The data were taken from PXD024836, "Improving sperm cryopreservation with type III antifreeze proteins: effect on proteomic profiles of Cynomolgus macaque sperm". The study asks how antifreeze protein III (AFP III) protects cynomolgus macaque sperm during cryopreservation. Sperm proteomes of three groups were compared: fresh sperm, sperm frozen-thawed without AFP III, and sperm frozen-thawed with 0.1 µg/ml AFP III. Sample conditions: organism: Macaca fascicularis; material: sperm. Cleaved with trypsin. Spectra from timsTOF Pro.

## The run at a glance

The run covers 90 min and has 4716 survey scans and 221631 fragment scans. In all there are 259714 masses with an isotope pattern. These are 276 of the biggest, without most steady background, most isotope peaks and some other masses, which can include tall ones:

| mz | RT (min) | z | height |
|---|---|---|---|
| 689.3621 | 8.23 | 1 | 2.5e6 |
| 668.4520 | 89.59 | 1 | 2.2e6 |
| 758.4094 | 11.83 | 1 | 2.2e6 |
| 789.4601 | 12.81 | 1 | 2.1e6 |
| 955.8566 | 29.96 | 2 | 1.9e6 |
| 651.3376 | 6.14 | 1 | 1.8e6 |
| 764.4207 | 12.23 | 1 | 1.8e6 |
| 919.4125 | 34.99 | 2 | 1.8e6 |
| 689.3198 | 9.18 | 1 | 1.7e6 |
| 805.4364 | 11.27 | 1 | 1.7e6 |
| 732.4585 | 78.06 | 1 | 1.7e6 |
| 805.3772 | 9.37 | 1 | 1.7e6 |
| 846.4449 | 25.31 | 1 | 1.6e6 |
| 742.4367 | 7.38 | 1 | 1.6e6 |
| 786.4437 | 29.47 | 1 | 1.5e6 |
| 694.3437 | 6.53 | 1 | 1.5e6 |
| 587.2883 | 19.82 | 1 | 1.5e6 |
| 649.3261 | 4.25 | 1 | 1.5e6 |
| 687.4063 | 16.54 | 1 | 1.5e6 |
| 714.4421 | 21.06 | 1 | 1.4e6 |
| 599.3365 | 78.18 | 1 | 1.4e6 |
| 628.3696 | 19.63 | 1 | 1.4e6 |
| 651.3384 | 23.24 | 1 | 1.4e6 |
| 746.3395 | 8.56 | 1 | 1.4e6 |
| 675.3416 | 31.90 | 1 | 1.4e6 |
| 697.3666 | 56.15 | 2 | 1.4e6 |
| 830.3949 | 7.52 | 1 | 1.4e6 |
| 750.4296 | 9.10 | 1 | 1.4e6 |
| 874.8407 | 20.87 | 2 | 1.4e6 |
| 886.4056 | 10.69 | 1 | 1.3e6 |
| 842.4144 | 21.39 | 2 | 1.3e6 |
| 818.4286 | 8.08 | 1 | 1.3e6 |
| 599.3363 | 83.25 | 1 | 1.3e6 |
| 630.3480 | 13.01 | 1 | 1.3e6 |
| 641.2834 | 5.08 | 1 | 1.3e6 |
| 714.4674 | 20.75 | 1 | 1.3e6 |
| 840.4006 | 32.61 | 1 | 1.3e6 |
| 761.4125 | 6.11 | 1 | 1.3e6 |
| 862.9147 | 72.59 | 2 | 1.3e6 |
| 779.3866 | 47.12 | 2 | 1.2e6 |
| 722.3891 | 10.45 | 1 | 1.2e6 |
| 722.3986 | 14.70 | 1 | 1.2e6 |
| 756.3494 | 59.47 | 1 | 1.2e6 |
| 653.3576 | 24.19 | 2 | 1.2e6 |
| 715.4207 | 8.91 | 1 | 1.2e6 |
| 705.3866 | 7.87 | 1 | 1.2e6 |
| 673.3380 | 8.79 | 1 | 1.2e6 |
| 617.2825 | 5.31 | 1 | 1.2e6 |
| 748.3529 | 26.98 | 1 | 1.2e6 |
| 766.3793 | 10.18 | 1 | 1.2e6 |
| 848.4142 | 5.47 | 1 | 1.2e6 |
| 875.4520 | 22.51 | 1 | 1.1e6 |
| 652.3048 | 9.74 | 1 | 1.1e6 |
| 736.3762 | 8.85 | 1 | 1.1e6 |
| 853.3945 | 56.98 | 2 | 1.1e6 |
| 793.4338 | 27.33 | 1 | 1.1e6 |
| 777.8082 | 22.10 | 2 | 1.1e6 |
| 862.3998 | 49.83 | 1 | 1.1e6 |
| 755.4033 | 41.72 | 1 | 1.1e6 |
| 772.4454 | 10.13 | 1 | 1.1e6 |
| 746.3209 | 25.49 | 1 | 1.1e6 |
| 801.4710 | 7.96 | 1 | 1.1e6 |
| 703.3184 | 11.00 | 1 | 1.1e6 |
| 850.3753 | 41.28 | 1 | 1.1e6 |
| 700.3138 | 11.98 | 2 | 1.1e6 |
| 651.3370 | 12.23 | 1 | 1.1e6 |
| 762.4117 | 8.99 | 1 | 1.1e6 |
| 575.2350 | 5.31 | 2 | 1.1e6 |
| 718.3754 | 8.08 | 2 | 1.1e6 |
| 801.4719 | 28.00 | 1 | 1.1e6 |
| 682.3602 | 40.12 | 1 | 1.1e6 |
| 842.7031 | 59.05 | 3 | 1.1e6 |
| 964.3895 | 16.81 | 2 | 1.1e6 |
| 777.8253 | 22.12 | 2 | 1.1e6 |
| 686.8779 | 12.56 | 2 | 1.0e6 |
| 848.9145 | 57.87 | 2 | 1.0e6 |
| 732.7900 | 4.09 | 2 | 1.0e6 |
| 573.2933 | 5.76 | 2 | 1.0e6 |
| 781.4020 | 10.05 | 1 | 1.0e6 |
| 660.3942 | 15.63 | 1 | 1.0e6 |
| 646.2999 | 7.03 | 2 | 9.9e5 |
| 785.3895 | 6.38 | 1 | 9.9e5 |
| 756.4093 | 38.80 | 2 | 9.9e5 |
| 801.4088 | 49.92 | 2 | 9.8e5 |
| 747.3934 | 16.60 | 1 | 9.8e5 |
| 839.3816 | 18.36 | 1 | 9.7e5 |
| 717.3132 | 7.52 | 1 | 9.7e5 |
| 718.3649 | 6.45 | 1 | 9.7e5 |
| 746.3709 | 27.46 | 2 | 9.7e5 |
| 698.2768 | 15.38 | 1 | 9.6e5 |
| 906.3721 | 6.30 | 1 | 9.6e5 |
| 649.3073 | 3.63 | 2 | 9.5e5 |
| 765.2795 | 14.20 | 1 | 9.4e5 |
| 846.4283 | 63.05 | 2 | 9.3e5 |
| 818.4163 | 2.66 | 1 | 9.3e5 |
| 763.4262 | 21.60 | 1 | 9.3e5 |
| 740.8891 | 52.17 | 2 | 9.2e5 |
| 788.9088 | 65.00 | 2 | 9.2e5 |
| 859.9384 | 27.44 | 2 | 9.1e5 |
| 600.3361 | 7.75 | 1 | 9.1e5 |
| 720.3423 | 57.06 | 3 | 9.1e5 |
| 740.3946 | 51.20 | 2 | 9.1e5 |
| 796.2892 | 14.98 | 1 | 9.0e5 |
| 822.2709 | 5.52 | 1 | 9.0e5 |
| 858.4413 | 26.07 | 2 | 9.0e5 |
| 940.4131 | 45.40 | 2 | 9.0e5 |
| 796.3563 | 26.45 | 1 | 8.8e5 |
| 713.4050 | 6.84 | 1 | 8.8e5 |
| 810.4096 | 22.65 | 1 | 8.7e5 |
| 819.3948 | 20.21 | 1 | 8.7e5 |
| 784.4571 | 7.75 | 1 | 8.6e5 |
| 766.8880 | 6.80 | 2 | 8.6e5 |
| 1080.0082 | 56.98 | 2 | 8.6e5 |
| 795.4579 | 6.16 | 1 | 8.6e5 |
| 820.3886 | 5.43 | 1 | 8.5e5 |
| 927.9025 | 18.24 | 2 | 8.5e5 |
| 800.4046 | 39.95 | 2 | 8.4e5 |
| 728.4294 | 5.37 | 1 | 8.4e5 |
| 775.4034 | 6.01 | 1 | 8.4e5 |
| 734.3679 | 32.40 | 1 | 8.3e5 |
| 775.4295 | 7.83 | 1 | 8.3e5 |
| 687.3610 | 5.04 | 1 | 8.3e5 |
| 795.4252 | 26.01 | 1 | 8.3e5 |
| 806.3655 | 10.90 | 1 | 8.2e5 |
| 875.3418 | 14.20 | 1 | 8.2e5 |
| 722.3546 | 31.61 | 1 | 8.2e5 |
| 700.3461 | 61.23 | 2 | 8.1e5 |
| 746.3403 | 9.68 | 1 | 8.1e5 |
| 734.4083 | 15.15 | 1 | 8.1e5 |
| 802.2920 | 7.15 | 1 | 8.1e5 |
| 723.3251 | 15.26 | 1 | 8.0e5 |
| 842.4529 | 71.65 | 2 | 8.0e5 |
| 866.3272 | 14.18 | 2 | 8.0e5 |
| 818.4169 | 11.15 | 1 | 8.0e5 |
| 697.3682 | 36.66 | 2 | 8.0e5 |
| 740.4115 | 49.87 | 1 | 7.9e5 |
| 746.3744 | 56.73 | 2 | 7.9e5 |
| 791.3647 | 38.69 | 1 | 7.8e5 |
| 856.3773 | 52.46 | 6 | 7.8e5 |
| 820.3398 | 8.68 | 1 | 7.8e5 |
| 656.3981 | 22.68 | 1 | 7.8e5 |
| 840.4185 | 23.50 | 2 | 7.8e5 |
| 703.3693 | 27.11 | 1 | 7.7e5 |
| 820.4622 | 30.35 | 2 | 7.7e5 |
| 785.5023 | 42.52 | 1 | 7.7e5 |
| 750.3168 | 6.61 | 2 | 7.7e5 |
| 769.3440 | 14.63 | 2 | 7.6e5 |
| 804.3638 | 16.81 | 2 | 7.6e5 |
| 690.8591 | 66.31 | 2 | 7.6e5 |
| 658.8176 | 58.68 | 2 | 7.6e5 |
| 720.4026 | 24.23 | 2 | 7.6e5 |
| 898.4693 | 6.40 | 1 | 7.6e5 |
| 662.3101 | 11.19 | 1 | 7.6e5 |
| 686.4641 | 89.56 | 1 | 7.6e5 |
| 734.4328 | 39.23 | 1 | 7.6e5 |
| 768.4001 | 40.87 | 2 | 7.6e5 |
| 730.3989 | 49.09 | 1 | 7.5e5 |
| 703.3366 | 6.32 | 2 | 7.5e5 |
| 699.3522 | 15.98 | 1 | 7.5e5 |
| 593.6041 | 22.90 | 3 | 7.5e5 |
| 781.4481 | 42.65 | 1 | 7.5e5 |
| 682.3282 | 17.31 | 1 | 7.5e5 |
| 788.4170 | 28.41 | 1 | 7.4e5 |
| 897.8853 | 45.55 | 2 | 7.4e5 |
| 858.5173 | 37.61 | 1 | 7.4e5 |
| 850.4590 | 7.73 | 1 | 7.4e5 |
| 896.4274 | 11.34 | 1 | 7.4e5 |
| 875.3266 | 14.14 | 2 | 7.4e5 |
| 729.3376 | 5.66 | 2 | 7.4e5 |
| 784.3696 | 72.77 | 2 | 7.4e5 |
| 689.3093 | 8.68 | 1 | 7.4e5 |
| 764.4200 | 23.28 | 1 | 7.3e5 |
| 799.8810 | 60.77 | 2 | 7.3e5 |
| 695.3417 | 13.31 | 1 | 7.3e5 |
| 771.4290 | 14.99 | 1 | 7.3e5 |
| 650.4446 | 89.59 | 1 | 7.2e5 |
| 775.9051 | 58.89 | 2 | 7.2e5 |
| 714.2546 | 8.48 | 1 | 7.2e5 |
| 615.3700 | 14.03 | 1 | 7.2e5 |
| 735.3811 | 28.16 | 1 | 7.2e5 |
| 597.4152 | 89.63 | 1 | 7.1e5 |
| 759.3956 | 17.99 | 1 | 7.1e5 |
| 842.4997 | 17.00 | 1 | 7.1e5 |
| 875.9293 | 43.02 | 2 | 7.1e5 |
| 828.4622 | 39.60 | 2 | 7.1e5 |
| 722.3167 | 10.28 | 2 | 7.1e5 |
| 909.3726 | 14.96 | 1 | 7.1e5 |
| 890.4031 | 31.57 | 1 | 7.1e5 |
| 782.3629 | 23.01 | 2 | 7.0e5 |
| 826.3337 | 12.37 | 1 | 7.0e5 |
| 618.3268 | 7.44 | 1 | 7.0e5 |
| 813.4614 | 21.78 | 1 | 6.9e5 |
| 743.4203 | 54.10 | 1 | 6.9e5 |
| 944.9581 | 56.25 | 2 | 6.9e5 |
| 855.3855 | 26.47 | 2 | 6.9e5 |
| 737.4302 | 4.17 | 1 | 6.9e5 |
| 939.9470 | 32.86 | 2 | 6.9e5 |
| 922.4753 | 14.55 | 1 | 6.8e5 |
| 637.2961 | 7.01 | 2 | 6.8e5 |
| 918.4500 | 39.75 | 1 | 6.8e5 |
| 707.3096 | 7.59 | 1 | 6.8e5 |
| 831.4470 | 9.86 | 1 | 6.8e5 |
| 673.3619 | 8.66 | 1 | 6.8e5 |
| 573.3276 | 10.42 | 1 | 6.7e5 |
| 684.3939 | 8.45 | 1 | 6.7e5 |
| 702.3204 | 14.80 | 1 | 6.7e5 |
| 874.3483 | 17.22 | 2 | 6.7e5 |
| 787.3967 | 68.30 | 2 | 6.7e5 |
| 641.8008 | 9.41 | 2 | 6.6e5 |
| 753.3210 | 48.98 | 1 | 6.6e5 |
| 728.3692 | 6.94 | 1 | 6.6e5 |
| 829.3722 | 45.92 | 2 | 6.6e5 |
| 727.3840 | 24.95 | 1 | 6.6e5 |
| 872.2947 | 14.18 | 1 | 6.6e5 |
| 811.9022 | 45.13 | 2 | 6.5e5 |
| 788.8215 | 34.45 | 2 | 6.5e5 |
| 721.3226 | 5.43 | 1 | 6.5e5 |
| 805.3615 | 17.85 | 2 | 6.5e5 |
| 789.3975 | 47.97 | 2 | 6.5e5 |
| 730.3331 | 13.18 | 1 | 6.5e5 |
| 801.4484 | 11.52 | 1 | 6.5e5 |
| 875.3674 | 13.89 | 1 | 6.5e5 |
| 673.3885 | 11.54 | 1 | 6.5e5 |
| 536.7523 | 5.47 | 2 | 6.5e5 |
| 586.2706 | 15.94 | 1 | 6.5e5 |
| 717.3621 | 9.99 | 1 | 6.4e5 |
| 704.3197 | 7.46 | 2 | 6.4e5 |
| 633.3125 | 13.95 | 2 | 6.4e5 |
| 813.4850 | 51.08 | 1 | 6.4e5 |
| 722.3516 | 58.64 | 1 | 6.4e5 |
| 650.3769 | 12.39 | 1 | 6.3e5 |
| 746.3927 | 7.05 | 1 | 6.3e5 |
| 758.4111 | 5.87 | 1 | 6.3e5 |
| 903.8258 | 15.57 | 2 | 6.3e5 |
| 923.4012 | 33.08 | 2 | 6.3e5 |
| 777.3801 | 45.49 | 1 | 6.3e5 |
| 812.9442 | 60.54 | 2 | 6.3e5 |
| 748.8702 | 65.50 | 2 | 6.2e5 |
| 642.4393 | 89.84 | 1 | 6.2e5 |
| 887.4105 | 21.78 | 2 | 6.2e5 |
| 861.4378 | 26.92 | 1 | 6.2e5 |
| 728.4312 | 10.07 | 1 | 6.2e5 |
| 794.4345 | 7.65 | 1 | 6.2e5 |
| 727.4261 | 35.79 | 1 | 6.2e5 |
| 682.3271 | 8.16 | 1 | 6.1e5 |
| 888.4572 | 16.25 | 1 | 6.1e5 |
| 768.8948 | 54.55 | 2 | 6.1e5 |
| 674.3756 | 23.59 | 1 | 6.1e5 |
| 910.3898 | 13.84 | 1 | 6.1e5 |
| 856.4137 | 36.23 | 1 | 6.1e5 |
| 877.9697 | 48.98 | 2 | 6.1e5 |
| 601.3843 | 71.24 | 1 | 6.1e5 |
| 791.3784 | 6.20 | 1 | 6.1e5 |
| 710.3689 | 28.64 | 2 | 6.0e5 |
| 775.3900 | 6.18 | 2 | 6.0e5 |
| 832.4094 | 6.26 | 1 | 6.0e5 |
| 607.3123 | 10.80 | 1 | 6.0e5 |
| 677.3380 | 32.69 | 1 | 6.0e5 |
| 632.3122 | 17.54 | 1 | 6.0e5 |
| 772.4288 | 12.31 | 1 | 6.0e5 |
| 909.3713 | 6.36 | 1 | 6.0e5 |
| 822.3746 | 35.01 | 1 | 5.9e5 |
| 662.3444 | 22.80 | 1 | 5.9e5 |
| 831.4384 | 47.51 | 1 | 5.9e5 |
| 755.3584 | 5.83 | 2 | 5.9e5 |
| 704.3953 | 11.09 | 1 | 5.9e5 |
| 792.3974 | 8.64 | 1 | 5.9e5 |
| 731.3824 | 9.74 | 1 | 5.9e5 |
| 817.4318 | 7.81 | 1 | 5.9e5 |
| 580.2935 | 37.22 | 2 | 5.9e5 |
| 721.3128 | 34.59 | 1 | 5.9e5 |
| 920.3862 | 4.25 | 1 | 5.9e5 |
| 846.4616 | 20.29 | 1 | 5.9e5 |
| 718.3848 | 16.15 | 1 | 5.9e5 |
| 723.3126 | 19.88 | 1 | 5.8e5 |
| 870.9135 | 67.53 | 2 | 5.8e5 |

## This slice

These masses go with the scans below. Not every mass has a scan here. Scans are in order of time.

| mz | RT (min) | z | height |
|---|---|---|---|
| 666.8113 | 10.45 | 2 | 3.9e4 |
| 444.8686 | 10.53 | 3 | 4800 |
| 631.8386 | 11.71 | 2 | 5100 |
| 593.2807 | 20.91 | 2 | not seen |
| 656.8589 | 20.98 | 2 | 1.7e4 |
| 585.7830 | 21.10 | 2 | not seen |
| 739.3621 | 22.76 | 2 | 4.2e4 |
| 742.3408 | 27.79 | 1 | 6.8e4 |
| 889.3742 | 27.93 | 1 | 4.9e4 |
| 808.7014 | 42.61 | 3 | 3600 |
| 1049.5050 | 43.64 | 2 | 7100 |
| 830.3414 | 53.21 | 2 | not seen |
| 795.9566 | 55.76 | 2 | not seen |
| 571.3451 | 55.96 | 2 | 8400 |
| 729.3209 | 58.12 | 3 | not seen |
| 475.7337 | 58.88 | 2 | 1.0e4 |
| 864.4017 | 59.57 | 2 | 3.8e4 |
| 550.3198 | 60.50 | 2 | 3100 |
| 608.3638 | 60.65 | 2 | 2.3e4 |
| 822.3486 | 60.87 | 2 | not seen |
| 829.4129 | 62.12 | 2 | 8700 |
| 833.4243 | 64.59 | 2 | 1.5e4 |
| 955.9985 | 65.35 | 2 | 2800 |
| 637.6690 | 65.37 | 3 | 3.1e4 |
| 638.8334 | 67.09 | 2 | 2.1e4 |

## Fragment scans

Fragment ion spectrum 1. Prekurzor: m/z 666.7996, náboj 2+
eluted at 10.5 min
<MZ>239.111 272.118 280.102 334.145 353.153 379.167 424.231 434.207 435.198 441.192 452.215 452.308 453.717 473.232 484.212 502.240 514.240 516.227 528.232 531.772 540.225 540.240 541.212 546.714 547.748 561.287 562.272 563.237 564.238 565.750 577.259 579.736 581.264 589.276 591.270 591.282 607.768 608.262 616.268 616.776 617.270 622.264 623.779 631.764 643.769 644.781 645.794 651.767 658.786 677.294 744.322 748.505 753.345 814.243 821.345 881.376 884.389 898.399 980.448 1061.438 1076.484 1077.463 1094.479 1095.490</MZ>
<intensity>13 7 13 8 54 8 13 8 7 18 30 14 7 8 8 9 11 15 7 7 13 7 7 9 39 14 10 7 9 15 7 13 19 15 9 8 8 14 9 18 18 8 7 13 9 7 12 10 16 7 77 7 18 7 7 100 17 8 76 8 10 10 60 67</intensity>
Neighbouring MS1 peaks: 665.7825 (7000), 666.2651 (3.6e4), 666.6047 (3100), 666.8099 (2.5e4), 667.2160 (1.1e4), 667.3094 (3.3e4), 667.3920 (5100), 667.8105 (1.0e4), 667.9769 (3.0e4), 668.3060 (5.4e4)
Proposed peptide: THNVHYENYR
Assignment confidence: 99%
Runners-up: nothing close
Assignments:
| m/z | ion |
|---|---|
| 239.111 | b2 |
| 353.153 | b3 |
| 434.207 | b4-H2O |
| 435.198 | b4-NH3 |
| 441.192 | b7++ |
| 452.215 | b4 |
| 547.748 | y8++ |
| 564.238 | y4-NH3 |
| 581.264 | y4 |
| 589.276 | b5 |
| 607.768 | y9-NH3++ |
| 744.322 | y5 |
| 881.376 | b7 |
| 980.448 | y7 |
| 1076.484 | y8-H2O |
| 1077.463 | y8-NH3 |
| 1094.479 | y8 |
| 1095.490 | y8 isotope |

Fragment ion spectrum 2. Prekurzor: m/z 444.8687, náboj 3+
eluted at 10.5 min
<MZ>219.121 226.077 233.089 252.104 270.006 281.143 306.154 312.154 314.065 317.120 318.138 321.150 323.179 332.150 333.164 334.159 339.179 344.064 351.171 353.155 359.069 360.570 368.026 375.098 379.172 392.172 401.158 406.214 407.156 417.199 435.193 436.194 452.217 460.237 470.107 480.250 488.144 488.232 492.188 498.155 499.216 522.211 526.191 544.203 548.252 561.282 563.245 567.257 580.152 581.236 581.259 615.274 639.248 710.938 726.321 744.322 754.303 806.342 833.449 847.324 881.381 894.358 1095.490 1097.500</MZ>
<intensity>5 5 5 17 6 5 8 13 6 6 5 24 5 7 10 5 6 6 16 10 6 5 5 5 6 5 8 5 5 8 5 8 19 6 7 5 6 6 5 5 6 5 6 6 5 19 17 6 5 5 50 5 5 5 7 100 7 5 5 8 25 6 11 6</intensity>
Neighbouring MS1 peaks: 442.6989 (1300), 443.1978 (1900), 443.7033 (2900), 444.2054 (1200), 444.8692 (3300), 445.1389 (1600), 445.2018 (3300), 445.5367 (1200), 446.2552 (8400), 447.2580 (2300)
Same neutral mass as scan 1, in a different charge state and at about the same time. The peaks in common include that scan's b3, b4, b7, y4 and y5.
Proposed peptide: THNVHYENYR
Assignment confidence: 99%
Runners-up: nothing close
Assignments:
| m/z | ion |
|---|---|
| 321.150 | y2-NH3 |
| 351.171 | int(HNV) |
| 353.155 | b3 |
| 435.193 | b4-NH3 |
| 452.217 | b4 |
| 488.232 | int(HNVH) |
| 563.245 | y4-H2O |
| 581.259 | y4 |
| 726.321 | y5-H2O |
| 744.322 | y5 |
| 881.381 | b7 |

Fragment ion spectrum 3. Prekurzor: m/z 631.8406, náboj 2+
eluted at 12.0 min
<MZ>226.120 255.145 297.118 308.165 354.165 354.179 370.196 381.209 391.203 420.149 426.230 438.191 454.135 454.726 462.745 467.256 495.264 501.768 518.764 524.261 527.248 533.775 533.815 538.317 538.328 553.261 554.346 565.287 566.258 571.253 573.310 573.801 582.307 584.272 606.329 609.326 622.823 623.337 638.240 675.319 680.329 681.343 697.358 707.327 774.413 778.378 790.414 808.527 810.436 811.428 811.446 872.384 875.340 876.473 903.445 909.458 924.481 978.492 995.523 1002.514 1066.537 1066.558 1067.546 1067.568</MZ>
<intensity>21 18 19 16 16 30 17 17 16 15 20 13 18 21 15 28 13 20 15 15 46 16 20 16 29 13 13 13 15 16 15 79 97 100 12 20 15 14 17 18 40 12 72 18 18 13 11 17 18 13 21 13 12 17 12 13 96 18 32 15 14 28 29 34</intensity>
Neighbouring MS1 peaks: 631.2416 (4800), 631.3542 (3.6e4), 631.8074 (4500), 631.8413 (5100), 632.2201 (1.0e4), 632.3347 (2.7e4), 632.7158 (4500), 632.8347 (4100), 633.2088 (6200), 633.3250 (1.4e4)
Proposed peptide: VPAANILGHENK
Assignment confidence: 99%
Runners-up: nothing close
Assignments:
| m/z | ion |
|---|---|
| 462.745 | y8++ |
| 467.256 | int(PAANI) |
| 501.768 | b10++ |
| 527.248 | y4 |
| 533.775 | y10++ |
| 566.258 | y5-H2O |
| 573.310 | y11-H2O++ |
| 573.801 | y11-NH3++ |
| 582.307 | y11++ |
| 584.272 | y5 |
| 623.337 | precursor-NH3++ |
| 680.329 | y6-NH3 |
| 697.358 | y6 |
| 810.436 | y7 |
| 924.481 | y8 |
| 978.492 | y9-NH3 |
| 995.523 | y9 |
| 1002.514 | b10 |
| 1066.558 | y10 |
| 1067.568 | y10 isotope |

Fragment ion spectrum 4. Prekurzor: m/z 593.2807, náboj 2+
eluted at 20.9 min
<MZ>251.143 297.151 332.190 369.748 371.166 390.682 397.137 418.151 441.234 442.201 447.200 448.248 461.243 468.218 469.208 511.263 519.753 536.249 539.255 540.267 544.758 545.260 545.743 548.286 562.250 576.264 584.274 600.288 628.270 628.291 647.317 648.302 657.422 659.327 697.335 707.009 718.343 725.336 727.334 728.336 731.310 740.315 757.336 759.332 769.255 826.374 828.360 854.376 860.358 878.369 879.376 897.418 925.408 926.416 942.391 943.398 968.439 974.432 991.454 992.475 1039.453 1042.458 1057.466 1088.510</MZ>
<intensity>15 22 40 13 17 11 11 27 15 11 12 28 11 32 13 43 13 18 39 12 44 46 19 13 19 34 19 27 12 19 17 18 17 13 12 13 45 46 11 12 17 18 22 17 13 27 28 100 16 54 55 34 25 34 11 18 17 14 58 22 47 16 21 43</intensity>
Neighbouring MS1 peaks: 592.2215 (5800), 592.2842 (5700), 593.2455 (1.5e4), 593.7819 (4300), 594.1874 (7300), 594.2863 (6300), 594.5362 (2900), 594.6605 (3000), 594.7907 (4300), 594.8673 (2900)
Proposed peptide: PPLC(+57.02)AWEANK
Assignment confidence: 99%
Runners-up: nothing close
Assignments:
| m/z | ion |
|---|---|
| 332.190 | y3 |
| 418.151 | int(C(+57.02)AW) |
| 468.218 | b4 |
| 511.263 | a5 |
| 536.249 | y9-NH3++ |
| 539.255 | b5 |
| 544.758 | y9++ |
| 545.260 | y9++ isotope |
| 584.274 | precursor-H2O++ |
| 647.317 | y5 |
| 718.343 | y6 |
| 725.336 | b6 |
| 854.376 | b7 |
| 860.358 | y7-H2O |
| 878.369 | y7 |
| 879.376 | y7 isotope |
| 897.418 | a8 |
| 925.408 | b8 |
| 974.432 | y8-NH3 |
| 991.454 | y8 |
| 1039.453 | b9 |
| 1088.510 | y9 |

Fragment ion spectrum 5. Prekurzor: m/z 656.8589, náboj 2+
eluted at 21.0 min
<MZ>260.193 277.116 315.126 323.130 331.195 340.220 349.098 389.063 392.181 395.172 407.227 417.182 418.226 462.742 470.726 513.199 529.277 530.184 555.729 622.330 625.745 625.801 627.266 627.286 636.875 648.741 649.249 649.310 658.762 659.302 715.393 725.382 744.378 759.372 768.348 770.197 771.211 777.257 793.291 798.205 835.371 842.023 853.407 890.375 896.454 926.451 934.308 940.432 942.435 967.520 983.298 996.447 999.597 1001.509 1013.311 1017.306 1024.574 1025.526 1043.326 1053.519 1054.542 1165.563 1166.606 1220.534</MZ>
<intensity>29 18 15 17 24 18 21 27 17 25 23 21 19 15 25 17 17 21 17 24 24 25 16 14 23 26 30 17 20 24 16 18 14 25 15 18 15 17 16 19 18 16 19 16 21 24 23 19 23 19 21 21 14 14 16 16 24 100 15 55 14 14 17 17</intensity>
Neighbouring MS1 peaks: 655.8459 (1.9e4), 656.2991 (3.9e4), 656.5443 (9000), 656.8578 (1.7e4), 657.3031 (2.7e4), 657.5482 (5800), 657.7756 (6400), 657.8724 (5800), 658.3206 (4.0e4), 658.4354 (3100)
Proposed peptide: AQDGDRPLSILK
Assignment confidence: 45%
Runners-up: nothing close
Assignments:
| m/z | ion |
|---|---|
| 260.193 | y2 |
| 315.126 | b3 |
| 470.726 | b9++ |
| 853.407 | b8 |
| 940.432 | b9 |
| 1025.526 | a10 |
| 1053.519 | b10 |
| 1166.606 | b11 |

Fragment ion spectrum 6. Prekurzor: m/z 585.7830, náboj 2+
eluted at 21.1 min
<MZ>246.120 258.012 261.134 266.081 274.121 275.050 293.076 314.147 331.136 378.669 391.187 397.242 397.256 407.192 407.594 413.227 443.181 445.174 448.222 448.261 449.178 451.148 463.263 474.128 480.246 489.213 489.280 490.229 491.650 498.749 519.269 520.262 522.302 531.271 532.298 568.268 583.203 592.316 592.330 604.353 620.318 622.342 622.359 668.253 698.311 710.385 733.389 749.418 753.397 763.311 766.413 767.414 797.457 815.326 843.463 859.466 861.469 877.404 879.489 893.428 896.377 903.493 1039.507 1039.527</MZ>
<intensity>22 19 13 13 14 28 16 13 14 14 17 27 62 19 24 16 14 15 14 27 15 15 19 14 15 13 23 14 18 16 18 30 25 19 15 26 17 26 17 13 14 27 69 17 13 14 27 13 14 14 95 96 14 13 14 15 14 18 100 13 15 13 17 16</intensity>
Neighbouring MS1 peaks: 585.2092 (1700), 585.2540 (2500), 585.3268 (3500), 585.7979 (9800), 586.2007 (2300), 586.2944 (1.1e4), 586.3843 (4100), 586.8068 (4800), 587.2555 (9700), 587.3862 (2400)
Proposed peptide: MC(+57.02)LGSPQHLK
Assignment confidence: 99%
Runners-up: nothing close
Assignments:
| m/z | ion |
|---|---|
| 397.256 | y3 |
| 520.262 | y9++ |
| 622.359 | y5 |
| 766.413 | y7 |
| 861.469 | y8-H2O |
| 879.489 | y8 |
| 1039.527 | y9 |

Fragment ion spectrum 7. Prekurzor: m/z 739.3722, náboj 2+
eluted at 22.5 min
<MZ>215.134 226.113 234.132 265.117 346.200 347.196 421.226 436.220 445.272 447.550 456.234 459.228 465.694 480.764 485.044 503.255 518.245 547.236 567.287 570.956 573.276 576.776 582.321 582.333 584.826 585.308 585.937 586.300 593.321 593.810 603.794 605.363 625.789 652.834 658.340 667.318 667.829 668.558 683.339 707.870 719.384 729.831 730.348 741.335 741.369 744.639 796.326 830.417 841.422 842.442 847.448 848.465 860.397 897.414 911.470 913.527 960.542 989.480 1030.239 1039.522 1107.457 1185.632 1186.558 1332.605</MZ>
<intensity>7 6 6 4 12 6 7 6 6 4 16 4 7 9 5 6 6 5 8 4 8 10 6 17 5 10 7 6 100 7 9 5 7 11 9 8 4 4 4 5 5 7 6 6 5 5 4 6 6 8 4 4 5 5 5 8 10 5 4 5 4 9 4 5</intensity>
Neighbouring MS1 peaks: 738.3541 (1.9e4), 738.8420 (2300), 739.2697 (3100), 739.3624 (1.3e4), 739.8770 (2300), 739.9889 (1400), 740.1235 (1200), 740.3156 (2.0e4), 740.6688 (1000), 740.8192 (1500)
Proposed peptide: YEPQLQHHVAQK
Assignment confidence: 99%
Runners-up: nothing close
Assignments:
| m/z | ion |
|---|---|
| 265.117 | a2 |
| 346.200 | y3 |
| 445.272 | y4 |
| 480.764 | y8++ |
| 582.333 | y5 |
| 593.321 | y10++ |
| 719.384 | y6 |
| 741.335 | b6-H2O |
| 741.369 | int(PQLQHH) |
| 830.417 | y7-NH3 |
| 847.448 | y7 |
| 960.542 | y8 |
| 1185.632 | y10 |
| 1186.558 | b10-NH3 |

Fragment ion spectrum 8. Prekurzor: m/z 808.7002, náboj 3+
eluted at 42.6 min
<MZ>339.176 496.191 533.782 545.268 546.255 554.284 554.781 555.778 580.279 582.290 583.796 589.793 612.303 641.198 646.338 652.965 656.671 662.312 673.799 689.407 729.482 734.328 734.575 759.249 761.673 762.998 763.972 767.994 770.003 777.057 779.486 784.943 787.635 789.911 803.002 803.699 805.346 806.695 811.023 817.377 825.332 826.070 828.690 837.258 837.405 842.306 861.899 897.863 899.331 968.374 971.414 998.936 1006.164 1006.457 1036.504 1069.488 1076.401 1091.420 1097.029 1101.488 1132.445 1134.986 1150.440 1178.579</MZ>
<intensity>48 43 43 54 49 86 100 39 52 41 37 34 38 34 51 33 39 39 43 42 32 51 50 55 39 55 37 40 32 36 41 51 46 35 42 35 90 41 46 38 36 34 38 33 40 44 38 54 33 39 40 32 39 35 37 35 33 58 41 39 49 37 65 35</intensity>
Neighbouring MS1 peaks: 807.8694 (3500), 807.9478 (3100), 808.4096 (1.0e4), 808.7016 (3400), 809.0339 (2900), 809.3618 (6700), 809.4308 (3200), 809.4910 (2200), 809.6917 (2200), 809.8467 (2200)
Proposed peptide: SHTVAAQGGINAALGNMEEDN(-17.03)WR
Assignment confidence: 20%
Runners-up: SHTVAAQGGINAALGN(-17.03)MEEDNWR 15%
The doubt is over which residue is modified.
Assignments (top candidate):
| m/z | ion |
|---|---|
| 545.268 | b12-H2O++ |
| 554.284 | b12++ |
| 554.781 | b12++ isotope |
| 589.793 | b13++ |
| 646.338 | b14++ |
| 861.899 | b18++ |
| 1036.504 | b11 |
| 1076.401 | y8 |
| 1178.579 | b13 |

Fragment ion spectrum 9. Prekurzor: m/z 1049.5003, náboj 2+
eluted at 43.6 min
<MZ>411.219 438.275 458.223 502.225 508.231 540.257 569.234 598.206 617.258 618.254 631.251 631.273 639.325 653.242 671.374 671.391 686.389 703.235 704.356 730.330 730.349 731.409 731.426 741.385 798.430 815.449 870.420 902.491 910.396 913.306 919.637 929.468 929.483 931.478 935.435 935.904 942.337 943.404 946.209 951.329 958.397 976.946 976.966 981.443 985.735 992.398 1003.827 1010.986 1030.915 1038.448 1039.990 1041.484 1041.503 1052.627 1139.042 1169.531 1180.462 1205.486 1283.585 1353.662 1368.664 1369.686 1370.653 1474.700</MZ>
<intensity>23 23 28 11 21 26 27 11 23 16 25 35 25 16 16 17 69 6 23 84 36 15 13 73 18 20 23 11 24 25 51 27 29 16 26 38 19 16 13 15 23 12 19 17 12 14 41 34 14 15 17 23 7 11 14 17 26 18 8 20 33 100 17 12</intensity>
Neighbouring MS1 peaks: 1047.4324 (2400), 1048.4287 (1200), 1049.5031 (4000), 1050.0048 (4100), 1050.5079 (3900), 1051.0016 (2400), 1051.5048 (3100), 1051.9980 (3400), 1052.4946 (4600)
Proposed peptide: VEEVC(+57.02)LPDNINEGQVQVR
Assignment confidence: 90%
Runners-up: nothing close
Assignments:
| m/z | ion |
|---|---|
| 617.258 | b5 |
| 686.389 | y6 |
| 730.349 | b6 |
| 741.385 | y13++ |
| 815.449 | y7 |
| 929.483 | y8 |
| 1038.448 | b9-H2O |
| 1169.531 | b10 |
| 1283.585 | b11 |
| 1368.664 | y12 |

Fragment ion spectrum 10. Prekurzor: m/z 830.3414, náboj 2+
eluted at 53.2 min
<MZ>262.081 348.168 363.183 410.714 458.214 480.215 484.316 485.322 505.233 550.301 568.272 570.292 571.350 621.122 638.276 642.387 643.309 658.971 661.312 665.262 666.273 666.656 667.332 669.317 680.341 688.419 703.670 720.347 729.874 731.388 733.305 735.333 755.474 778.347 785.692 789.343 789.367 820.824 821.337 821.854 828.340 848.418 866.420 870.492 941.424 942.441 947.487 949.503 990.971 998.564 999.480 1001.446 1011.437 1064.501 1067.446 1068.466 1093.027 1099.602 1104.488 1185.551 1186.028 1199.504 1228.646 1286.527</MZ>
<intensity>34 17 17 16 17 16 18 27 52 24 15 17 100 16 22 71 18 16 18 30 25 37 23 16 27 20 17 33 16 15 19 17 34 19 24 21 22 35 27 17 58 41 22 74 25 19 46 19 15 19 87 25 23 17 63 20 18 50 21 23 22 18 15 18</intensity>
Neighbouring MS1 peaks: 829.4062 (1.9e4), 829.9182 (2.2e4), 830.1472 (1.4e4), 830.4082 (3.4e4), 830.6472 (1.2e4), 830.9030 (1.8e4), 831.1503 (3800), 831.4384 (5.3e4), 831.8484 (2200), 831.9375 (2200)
Proposed peptide: GMGLSM(+15.99)GTMIC(+57.02)GWDK
Assignment confidence: 50%
Runners-up: GM(+15.99)GLSMGTMIC(+57.02)GWDK 40%
The doubt is over which residue is modified.
Assignments (top candidate):
| m/z | ion |
|---|---|
| 505.233 | y4 |
| 665.262 | y5 |
| 733.305 | b8-H2O |
| 778.347 | y6 |
| 821.337 | precursor-H2O++ |
| 821.854 | precursor-NH3++ |
| 1067.446 | y9 |

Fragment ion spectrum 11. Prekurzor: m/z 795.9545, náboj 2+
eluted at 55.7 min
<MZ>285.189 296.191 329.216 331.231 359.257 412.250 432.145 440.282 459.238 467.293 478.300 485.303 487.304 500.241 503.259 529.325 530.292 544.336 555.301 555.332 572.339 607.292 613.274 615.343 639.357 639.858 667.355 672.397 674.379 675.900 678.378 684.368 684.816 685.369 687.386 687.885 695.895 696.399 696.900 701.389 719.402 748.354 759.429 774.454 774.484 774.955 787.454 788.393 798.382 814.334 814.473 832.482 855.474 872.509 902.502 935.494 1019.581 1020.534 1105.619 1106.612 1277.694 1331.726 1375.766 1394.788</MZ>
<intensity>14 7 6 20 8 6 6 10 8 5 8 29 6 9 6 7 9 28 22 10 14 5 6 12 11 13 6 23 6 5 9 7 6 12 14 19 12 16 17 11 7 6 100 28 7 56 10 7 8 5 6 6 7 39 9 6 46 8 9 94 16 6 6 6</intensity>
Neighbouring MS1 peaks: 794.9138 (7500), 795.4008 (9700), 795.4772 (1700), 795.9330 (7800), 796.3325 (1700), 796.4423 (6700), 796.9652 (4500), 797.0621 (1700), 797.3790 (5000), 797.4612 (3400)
Proposed peptide: unassigned

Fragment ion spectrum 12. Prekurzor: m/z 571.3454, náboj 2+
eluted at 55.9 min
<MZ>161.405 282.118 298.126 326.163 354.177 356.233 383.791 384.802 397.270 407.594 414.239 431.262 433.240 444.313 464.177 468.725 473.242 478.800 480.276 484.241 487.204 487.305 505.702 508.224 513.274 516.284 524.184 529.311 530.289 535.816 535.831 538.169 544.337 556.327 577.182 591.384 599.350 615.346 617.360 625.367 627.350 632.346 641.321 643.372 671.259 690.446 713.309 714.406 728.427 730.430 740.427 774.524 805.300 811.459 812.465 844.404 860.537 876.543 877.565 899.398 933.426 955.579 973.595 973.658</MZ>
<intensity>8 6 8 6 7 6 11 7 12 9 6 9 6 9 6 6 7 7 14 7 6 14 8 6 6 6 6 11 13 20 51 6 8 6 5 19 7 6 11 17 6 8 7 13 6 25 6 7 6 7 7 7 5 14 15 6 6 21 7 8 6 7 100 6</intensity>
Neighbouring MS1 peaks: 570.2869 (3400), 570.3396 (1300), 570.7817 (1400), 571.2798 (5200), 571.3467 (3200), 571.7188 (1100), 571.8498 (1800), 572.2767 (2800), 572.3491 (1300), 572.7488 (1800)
Proposed peptide: APPSVVFLALK
Assignment confidence: 99%
Runners-up: nothing close
Assignments:
| m/z | ion |
|---|---|
| 431.262 | int(VFLA) |
| 433.240 | int(SVVF) |
| 444.313 | y4 |
| 480.276 | int(PPSVV) |
| 487.305 | y9++ |
| 530.289 | int(PSVVF) |
| 535.831 | y10++ |
| 591.384 | y5 |
| 643.372 | int(PSVVFL) |
| 690.446 | y6 |
| 811.459 | b8 |
| 876.543 | y8 |
| 955.579 | y9-H2O |
| 973.595 | y9 |

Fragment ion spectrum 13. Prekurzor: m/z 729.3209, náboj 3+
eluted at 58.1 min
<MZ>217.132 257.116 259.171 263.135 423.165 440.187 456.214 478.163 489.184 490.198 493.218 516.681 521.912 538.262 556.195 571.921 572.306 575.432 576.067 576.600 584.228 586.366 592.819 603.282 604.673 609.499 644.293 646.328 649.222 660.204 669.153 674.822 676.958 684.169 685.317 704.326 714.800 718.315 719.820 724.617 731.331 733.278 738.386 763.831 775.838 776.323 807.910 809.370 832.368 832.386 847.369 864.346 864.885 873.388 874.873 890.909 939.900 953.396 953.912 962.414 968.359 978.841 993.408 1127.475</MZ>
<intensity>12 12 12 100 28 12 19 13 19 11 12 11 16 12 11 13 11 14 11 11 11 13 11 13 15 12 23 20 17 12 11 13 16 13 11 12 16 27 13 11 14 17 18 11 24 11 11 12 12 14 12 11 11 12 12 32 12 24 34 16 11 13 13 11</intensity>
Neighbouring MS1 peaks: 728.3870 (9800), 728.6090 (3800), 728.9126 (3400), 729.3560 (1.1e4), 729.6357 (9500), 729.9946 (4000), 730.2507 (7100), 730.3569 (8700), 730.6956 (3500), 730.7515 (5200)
Proposed peptide: VYC(+57.02)PEETGGTKDVQVTDC(+57.02)K
Assignment confidence: 35%
Runners-up: nothing close
Assignments:
| m/z | ion |
|---|---|
| 263.135 | b2 |
| 423.165 | b3 |
| 538.262 | y9-NH3++ |
| 832.386 | b15++ |
| 873.388 | y16-H2O++ |
| 953.396 | y17-H2O++ |
| 953.912 | y17-NH3++ |
| 962.414 | y17++ |

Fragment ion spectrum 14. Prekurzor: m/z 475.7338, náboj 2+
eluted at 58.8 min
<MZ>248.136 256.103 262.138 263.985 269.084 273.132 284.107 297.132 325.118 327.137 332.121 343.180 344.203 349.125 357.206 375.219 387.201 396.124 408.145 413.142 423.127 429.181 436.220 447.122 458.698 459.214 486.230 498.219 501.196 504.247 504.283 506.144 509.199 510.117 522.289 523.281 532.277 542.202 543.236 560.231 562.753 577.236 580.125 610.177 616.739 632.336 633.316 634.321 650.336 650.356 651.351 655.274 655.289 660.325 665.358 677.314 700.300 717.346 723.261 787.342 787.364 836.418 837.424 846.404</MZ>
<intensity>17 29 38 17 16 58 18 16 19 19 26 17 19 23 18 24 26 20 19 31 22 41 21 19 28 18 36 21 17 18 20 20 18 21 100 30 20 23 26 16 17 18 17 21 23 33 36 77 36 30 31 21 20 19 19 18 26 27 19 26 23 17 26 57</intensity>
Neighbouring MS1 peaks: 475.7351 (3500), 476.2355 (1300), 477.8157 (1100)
Proposed peptide: NWQFIDK
Assignment confidence: 99%
Runners-up: nothing close
Assignments:
| m/z | ion |
|---|---|
| 262.138 | y2 |
| 273.132 | a2 |
| 284.107 | b2-NH3 |
| 357.206 | y3-H2O |
| 375.219 | y3 |
| 429.181 | b3 |
| 504.283 | y4-H2O |
| 522.289 | y4 |
| 632.336 | y5-H2O |
| 633.316 | y5-NH3 |
| 650.356 | y5 |
| 787.342 | b6-NH3 |
| 836.418 | y6 |

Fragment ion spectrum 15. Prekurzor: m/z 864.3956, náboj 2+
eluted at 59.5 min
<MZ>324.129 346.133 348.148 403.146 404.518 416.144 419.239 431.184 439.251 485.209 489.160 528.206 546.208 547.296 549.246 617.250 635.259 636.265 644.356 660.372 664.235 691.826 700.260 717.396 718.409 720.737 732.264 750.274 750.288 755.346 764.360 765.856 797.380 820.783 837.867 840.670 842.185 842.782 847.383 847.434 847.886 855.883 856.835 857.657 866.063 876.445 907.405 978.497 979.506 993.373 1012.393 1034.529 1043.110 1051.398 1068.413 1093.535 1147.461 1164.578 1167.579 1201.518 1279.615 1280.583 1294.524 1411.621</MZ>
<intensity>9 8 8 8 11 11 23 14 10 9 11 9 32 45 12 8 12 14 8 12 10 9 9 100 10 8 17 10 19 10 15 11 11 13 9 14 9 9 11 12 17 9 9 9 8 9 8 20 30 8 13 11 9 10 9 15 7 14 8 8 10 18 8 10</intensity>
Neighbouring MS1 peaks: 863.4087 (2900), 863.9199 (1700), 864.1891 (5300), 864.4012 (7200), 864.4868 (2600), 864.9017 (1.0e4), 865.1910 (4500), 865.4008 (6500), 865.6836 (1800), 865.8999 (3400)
Proposed peptide: EAFTDADNFGIQFPR
Assignment confidence: 99%
Runners-up: nothing close
Assignments:
| m/z | ion |
|---|---|
| 348.148 | b3 |
| 403.146 | int(TDAD) |
| 419.239 | y3 |
| 431.184 | b4-H2O |
| 546.208 | b5-H2O |
| 547.296 | y4 |
| 617.250 | b6-H2O |
| 635.259 | b6 |
| 660.372 | y5 |
| 717.396 | y6 |
| 732.264 | b7-H2O |
| 750.288 | b7 |
| 755.346 | y13-H2O++ |
| 764.360 | y13++ |
| 847.434 | y7-NH3 |
| 855.883 | precursor-NH3++ |
| 978.497 | y8 |
| 993.373 | b9-H2O |
| 1051.398 | b10-NH3 |
| 1068.413 | b10 |
| 1093.535 | y9 |
| 1164.578 | y10 |
| 1279.615 | y11 |

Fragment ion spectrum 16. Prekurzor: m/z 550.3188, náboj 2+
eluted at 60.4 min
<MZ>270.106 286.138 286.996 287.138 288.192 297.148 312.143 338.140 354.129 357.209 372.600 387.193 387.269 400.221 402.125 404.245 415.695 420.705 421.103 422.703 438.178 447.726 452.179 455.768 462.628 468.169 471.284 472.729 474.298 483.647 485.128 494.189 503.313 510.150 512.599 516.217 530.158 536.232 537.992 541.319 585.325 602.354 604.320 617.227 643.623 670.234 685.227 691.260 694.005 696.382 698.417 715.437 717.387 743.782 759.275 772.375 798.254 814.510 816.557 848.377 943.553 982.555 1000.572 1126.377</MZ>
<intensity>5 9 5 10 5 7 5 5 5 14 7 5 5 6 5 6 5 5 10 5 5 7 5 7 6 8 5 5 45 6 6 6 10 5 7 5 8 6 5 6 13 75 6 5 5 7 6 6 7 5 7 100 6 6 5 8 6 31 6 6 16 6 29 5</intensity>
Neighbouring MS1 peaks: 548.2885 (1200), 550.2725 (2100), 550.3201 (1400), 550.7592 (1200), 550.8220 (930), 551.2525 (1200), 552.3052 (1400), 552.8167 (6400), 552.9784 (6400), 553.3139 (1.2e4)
Proposed peptide: VGEVLQSVLR
Assignment confidence: 99%
Runners-up: nothing close
Assignments:
| m/z | ion |
|---|---|
| 286.138 | b3 |
| 387.269 | y3 |
| 474.298 | y4 |
| 541.319 | precursor-H2O++ |
| 585.325 | y5-NH3 |
| 602.354 | y5 |
| 698.417 | y6-NH3 |
| 715.437 | y6 |
| 814.510 | y7 |
| 943.553 | y8 |
| 982.555 | y9-H2O |
| 1000.572 | y9 |

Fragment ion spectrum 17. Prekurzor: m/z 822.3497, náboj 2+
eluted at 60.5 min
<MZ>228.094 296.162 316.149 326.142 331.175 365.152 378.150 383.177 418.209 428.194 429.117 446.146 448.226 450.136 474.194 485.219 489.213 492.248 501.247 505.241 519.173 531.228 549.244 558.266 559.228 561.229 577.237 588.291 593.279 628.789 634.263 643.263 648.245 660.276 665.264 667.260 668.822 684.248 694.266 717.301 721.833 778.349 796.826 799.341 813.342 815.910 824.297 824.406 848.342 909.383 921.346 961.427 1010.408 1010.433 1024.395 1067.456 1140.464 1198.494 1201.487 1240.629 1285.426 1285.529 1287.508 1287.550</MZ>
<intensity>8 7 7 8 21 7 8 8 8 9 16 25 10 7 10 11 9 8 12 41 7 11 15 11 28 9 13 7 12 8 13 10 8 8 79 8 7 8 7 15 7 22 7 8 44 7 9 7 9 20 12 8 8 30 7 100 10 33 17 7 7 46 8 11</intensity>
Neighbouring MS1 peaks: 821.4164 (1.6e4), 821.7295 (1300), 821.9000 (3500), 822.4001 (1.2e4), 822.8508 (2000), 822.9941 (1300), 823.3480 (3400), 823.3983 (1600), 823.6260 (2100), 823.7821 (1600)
Proposed peptide: GMGLSMGTMIC(+57.02)GWDK
Assignment confidence: 99%
Runners-up: nothing close
Assignments:
| m/z | ion |
|---|---|
| 428.194 | b5-H2O |
| 505.241 | y4 |
| 549.244 | a6 |
| 559.228 | b6-H2O |
| 577.237 | b6 |
| 634.263 | b7 |
| 643.263 | y11++ |
| 648.245 | y5-NH3 |
| 665.264 | y5 |
| 717.301 | b8-H2O |
| 778.349 | y6 |
| 813.342 | precursor-H2O++ |
| 848.342 | b9-H2O |
| 909.383 | y7 |
| 961.427 | b10-H2O |
| 1010.433 | y8 |
| 1067.456 | y9 |
| 1198.494 | y10 |
| 1285.529 | y11 |

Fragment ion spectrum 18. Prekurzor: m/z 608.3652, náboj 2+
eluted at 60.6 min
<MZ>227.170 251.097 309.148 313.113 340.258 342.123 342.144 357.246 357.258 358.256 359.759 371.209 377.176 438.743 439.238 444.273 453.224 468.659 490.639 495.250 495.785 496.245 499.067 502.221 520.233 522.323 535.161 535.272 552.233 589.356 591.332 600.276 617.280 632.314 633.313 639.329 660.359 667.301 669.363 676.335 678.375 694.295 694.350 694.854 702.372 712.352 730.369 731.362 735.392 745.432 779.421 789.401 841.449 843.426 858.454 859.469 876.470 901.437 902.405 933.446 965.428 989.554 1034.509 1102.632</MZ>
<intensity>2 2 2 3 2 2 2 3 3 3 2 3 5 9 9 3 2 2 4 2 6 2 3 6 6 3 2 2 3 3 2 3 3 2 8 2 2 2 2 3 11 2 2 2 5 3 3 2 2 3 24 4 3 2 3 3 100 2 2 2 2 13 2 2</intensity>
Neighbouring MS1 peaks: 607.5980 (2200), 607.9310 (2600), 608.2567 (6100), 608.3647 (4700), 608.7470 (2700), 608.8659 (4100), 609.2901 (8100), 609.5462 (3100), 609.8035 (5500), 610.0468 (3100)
Proposed peptide: LLIPTSFSPLK
Assignment confidence: 99%
Runners-up: nothing close
Assignments:
| m/z | ion |
|---|---|
| 227.170 | b2 |
| 340.258 | b3 |
| 357.246 | y3 |
| 438.743 | y8++ |
| 444.273 | y4 |
| 520.233 | int(PTSFS) |
| 591.332 | y5 |
| 660.359 | y6-H2O |
| 678.375 | y6 |
| 779.421 | y7 |
| 858.454 | y8-H2O |
| 859.469 | b8 |
| 876.470 | y8 |
| 989.554 | y9 |
| 1102.632 | y10 |

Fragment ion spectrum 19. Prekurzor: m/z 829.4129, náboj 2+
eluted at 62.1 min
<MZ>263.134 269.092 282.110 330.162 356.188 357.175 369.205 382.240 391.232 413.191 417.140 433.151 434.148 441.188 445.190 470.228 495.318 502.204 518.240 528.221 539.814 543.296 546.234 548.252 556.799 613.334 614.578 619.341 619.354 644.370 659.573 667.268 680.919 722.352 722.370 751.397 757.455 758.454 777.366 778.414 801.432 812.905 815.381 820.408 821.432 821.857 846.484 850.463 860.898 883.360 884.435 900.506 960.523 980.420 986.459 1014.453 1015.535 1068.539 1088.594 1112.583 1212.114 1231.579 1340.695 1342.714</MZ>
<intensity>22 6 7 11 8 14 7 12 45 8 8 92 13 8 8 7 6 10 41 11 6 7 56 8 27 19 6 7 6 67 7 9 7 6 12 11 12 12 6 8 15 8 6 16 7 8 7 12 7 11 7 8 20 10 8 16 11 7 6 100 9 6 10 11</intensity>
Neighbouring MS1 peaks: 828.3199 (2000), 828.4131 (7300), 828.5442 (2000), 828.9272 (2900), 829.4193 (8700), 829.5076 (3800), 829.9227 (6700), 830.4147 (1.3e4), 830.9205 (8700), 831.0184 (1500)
Proposed peptide: DTTDLPEELPGVKPF
Assignment confidence: 99%
Runners-up: nothing close
Assignments:
| m/z | ion |
|---|---|
| 263.134 | y2 |
| 330.162 | int(TDL) |
| 382.240 | int(PGVK) |
| 391.232 | y3 |
| 433.151 | b4 |
| 518.240 | a5 |
| 528.221 | b5-H2O |
| 546.234 | b5 |
| 556.799 | y10++ |
| 613.334 | y11++ |
| 644.370 | y6 |
| 757.455 | y7 |
| 820.408 | precursor-H2O++ |
| 883.360 | b8-H2O |
| 986.459 | a9 |
| 1014.453 | b9 |
| 1015.535 | y9 |
| 1112.583 | y10 |
| 1340.695 | y12 |

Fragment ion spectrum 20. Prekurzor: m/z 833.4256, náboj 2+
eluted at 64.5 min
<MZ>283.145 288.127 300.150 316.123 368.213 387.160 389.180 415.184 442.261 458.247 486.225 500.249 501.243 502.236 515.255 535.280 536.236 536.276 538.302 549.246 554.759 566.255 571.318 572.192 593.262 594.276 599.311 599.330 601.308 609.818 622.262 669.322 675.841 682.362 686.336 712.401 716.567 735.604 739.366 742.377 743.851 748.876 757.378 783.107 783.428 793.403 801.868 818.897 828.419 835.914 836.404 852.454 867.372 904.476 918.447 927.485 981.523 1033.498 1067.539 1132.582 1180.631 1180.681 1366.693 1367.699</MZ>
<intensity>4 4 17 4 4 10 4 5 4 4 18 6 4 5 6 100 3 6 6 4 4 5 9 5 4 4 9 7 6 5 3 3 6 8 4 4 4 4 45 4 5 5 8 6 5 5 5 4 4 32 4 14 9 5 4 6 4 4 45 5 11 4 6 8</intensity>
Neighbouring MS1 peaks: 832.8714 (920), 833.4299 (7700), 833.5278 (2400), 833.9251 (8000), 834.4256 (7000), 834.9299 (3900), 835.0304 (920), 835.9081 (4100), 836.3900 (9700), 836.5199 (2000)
Proposed peptide: VAEWISQLGFPQYK
Assignment confidence: 99%
Runners-up: nothing close
Assignments:
| m/z | ion |
|---|---|
| 300.150 | b3 |
| 316.123 | int(EW) |
| 387.160 | int(AEW) |
| 389.180 | int(PQY) |
| 442.261 | int(ISQL) |
| 486.225 | b4 |
| 515.255 | int(WISQ) |
| 535.280 | y4 |
| 571.318 | a5 |
| 599.311 | b5 |
| 682.362 | y5 |
| 686.336 | b6 |
| 739.366 | y6 |
| 852.454 | y7 |
| 927.485 | b8 |
| 1067.539 | y9 |
| 1180.631 | y10 |
| 1366.693 | y11 |
| 1367.699 | y11 isotope |

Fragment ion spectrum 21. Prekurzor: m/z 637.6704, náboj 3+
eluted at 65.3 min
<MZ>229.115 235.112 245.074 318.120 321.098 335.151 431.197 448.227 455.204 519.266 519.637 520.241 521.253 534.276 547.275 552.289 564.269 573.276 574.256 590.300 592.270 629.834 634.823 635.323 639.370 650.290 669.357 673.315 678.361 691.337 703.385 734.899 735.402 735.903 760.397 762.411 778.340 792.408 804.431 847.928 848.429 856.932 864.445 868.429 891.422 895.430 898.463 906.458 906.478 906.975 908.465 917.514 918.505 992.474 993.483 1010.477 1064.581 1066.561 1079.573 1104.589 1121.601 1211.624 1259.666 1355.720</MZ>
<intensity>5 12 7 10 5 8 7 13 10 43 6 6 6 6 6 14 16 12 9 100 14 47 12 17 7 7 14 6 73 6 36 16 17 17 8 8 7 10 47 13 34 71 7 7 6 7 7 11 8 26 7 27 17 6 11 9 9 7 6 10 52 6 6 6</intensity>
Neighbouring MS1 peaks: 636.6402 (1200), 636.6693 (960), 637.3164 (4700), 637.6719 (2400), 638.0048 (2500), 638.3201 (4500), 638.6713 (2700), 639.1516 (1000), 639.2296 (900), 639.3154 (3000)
Proposed peptide: VVEDLPHGFLTLAALC(+57.02)R
Assignment confidence: 99%
Runners-up: nothing close
Assignments:
| m/z | ion |
|---|---|
| 229.115 | int(VE) |
| 245.074 | int(ED) |
| 318.120 | y2-NH3 |
| 335.151 | y2 |
| 431.197 | y3-NH3 |
| 448.227 | y3 |
| 519.266 | y4 |
| 552.289 | int(PHGFL) |
| 573.276 | y5-NH3 |
| 590.300 | y5 |
| 629.834 | y11++ |
| 669.357 | y12-H2O++ |
| 678.361 | y12++ |
| 703.385 | y6 |
| 734.899 | y13++ |
| 735.402 | y13++ isotope |
| 735.903 | y13++ 2nd isotope |
| 792.408 | y14++ |
| 804.431 | y7 |
| 847.928 | y15-H2O++ |
| 848.429 | y15-NH3++ |
| 856.932 | y15++ |
| 906.478 | y16++ |
| 917.514 | y8 |
| 1064.581 | y9 |
| 1104.589 | y10-NH3 |
| 1121.601 | y10 |
| 1355.720 | y12 |

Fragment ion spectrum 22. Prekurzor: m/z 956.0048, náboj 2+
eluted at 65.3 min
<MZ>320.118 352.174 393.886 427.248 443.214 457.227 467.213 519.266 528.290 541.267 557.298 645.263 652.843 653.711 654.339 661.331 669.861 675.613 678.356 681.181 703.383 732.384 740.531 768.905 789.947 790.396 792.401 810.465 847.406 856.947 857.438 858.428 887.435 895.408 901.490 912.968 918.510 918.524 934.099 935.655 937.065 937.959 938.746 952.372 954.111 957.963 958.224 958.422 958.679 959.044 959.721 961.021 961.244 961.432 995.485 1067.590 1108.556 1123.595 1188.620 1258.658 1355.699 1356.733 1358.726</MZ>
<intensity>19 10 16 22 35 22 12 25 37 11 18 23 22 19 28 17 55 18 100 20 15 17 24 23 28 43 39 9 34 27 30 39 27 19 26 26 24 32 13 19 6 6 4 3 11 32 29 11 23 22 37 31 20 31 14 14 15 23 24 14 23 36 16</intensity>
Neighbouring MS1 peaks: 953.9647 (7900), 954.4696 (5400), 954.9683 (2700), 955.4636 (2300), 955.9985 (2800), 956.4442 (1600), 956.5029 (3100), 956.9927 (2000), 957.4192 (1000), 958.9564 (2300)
Same neutral mass as scan 21, at another charge and at about the same time. The peaks in common include scan 21's y4, y6, y12, y12++, y14++ and y15++.
Proposed peptide: VVEDLPHGFLTLAALC(+57.02)R
Assignment confidence: 99%
Runners-up: nothing close
Assignments:
| m/z | ion |
|---|---|
| 443.214 | b4 |
| 457.227 | int(VEDL) |
| 519.266 | y4 |
| 669.861 | y12-NH3++ |
| 678.356 | y12++ |
| 703.383 | y6 |
| 732.384 | b14++ |
| 790.396 | b7 |
| 792.401 | y14++ |
| 847.406 | b8 |
| 856.947 | y15++ |
| 1258.658 | y11 |
| 1355.699 | y12 |

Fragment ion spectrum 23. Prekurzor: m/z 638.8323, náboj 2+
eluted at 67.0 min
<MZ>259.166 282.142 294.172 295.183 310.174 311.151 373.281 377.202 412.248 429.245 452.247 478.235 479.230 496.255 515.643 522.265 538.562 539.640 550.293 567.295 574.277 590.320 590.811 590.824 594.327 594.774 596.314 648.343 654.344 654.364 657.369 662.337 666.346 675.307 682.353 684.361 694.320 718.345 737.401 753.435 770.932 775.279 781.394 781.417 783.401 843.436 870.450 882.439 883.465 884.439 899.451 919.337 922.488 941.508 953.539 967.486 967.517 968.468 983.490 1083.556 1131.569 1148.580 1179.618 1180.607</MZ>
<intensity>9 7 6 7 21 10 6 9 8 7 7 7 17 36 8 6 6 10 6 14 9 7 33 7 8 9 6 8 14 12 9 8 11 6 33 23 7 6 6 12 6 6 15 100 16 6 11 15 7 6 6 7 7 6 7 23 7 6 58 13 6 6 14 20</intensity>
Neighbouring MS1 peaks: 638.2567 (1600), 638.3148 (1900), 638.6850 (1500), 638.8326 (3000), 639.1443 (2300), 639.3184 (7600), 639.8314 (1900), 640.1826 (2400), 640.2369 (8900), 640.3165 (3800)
Proposed peptide: PPVTTWVWYK
Assignment confidence: 99%
Runners-up: nothing close
Assignments:
| m/z | ion |
|---|---|
| 310.174 | y2 |
| 479.230 | y3-NH3 |
| 496.255 | y3 |
| 590.320 | y9++ |
| 590.824 | y9++ isotope |
| 682.353 | b6 |
| 781.394 | y5 |
| 781.417 | b7 |
| 882.439 | y6 |
| 967.517 | b8 |
| 983.490 | y7 |
| 1179.618 | y9 |

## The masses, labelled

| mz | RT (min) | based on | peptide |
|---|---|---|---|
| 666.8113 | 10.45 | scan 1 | THNVHYENYR |
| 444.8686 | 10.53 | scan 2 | THNVHYENYR |
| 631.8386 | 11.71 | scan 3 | VPAANILGHENK |
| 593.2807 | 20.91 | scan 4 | PPLC(+57.02)AWEANK |
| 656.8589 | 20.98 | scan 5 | AQDGDRPLSILK (only a guess) |
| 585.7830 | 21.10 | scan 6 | MC(+57.02)LGSPQHLK |
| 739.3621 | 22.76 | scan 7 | YEPQLQHHVAQK |
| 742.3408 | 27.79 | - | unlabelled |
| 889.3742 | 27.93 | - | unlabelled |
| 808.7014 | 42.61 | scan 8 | SHTVAAQGGINAALGNMEEDN(-17.03)WR (only a guess) |
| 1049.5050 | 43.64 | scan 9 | VEEVC(+57.02)LPDNINEGQVQVR |
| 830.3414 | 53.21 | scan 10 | GMGLSM(+15.99)GTMIC(+57.02)GWDK (site uncertain) |
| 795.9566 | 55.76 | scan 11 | unlabelled |
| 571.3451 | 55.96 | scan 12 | APPSVVFLALK |
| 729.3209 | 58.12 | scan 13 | VYC(+57.02)PEETGGTKDVQVTDC(+57.02)K (only a guess) |
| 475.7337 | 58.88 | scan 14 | NWQFIDK |
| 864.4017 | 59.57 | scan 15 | EAFTDADNFGIQFPR |
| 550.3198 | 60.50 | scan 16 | VGEVLQSVLR |
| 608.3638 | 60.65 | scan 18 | LLIPTSFSPLK |
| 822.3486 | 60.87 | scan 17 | GMGLSMGTMIC(+57.02)GWDK |
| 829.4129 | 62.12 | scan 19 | DTTDLPEELPGVKPF |
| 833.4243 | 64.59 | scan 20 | VAEWISQLGFPQYK |
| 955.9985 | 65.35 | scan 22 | VVEDLPHGFLTLAALC(+57.02)R |
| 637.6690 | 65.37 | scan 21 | VVEDLPHGFLTLAALC(+57.02)R |
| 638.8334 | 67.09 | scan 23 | PPVTTWVWYK |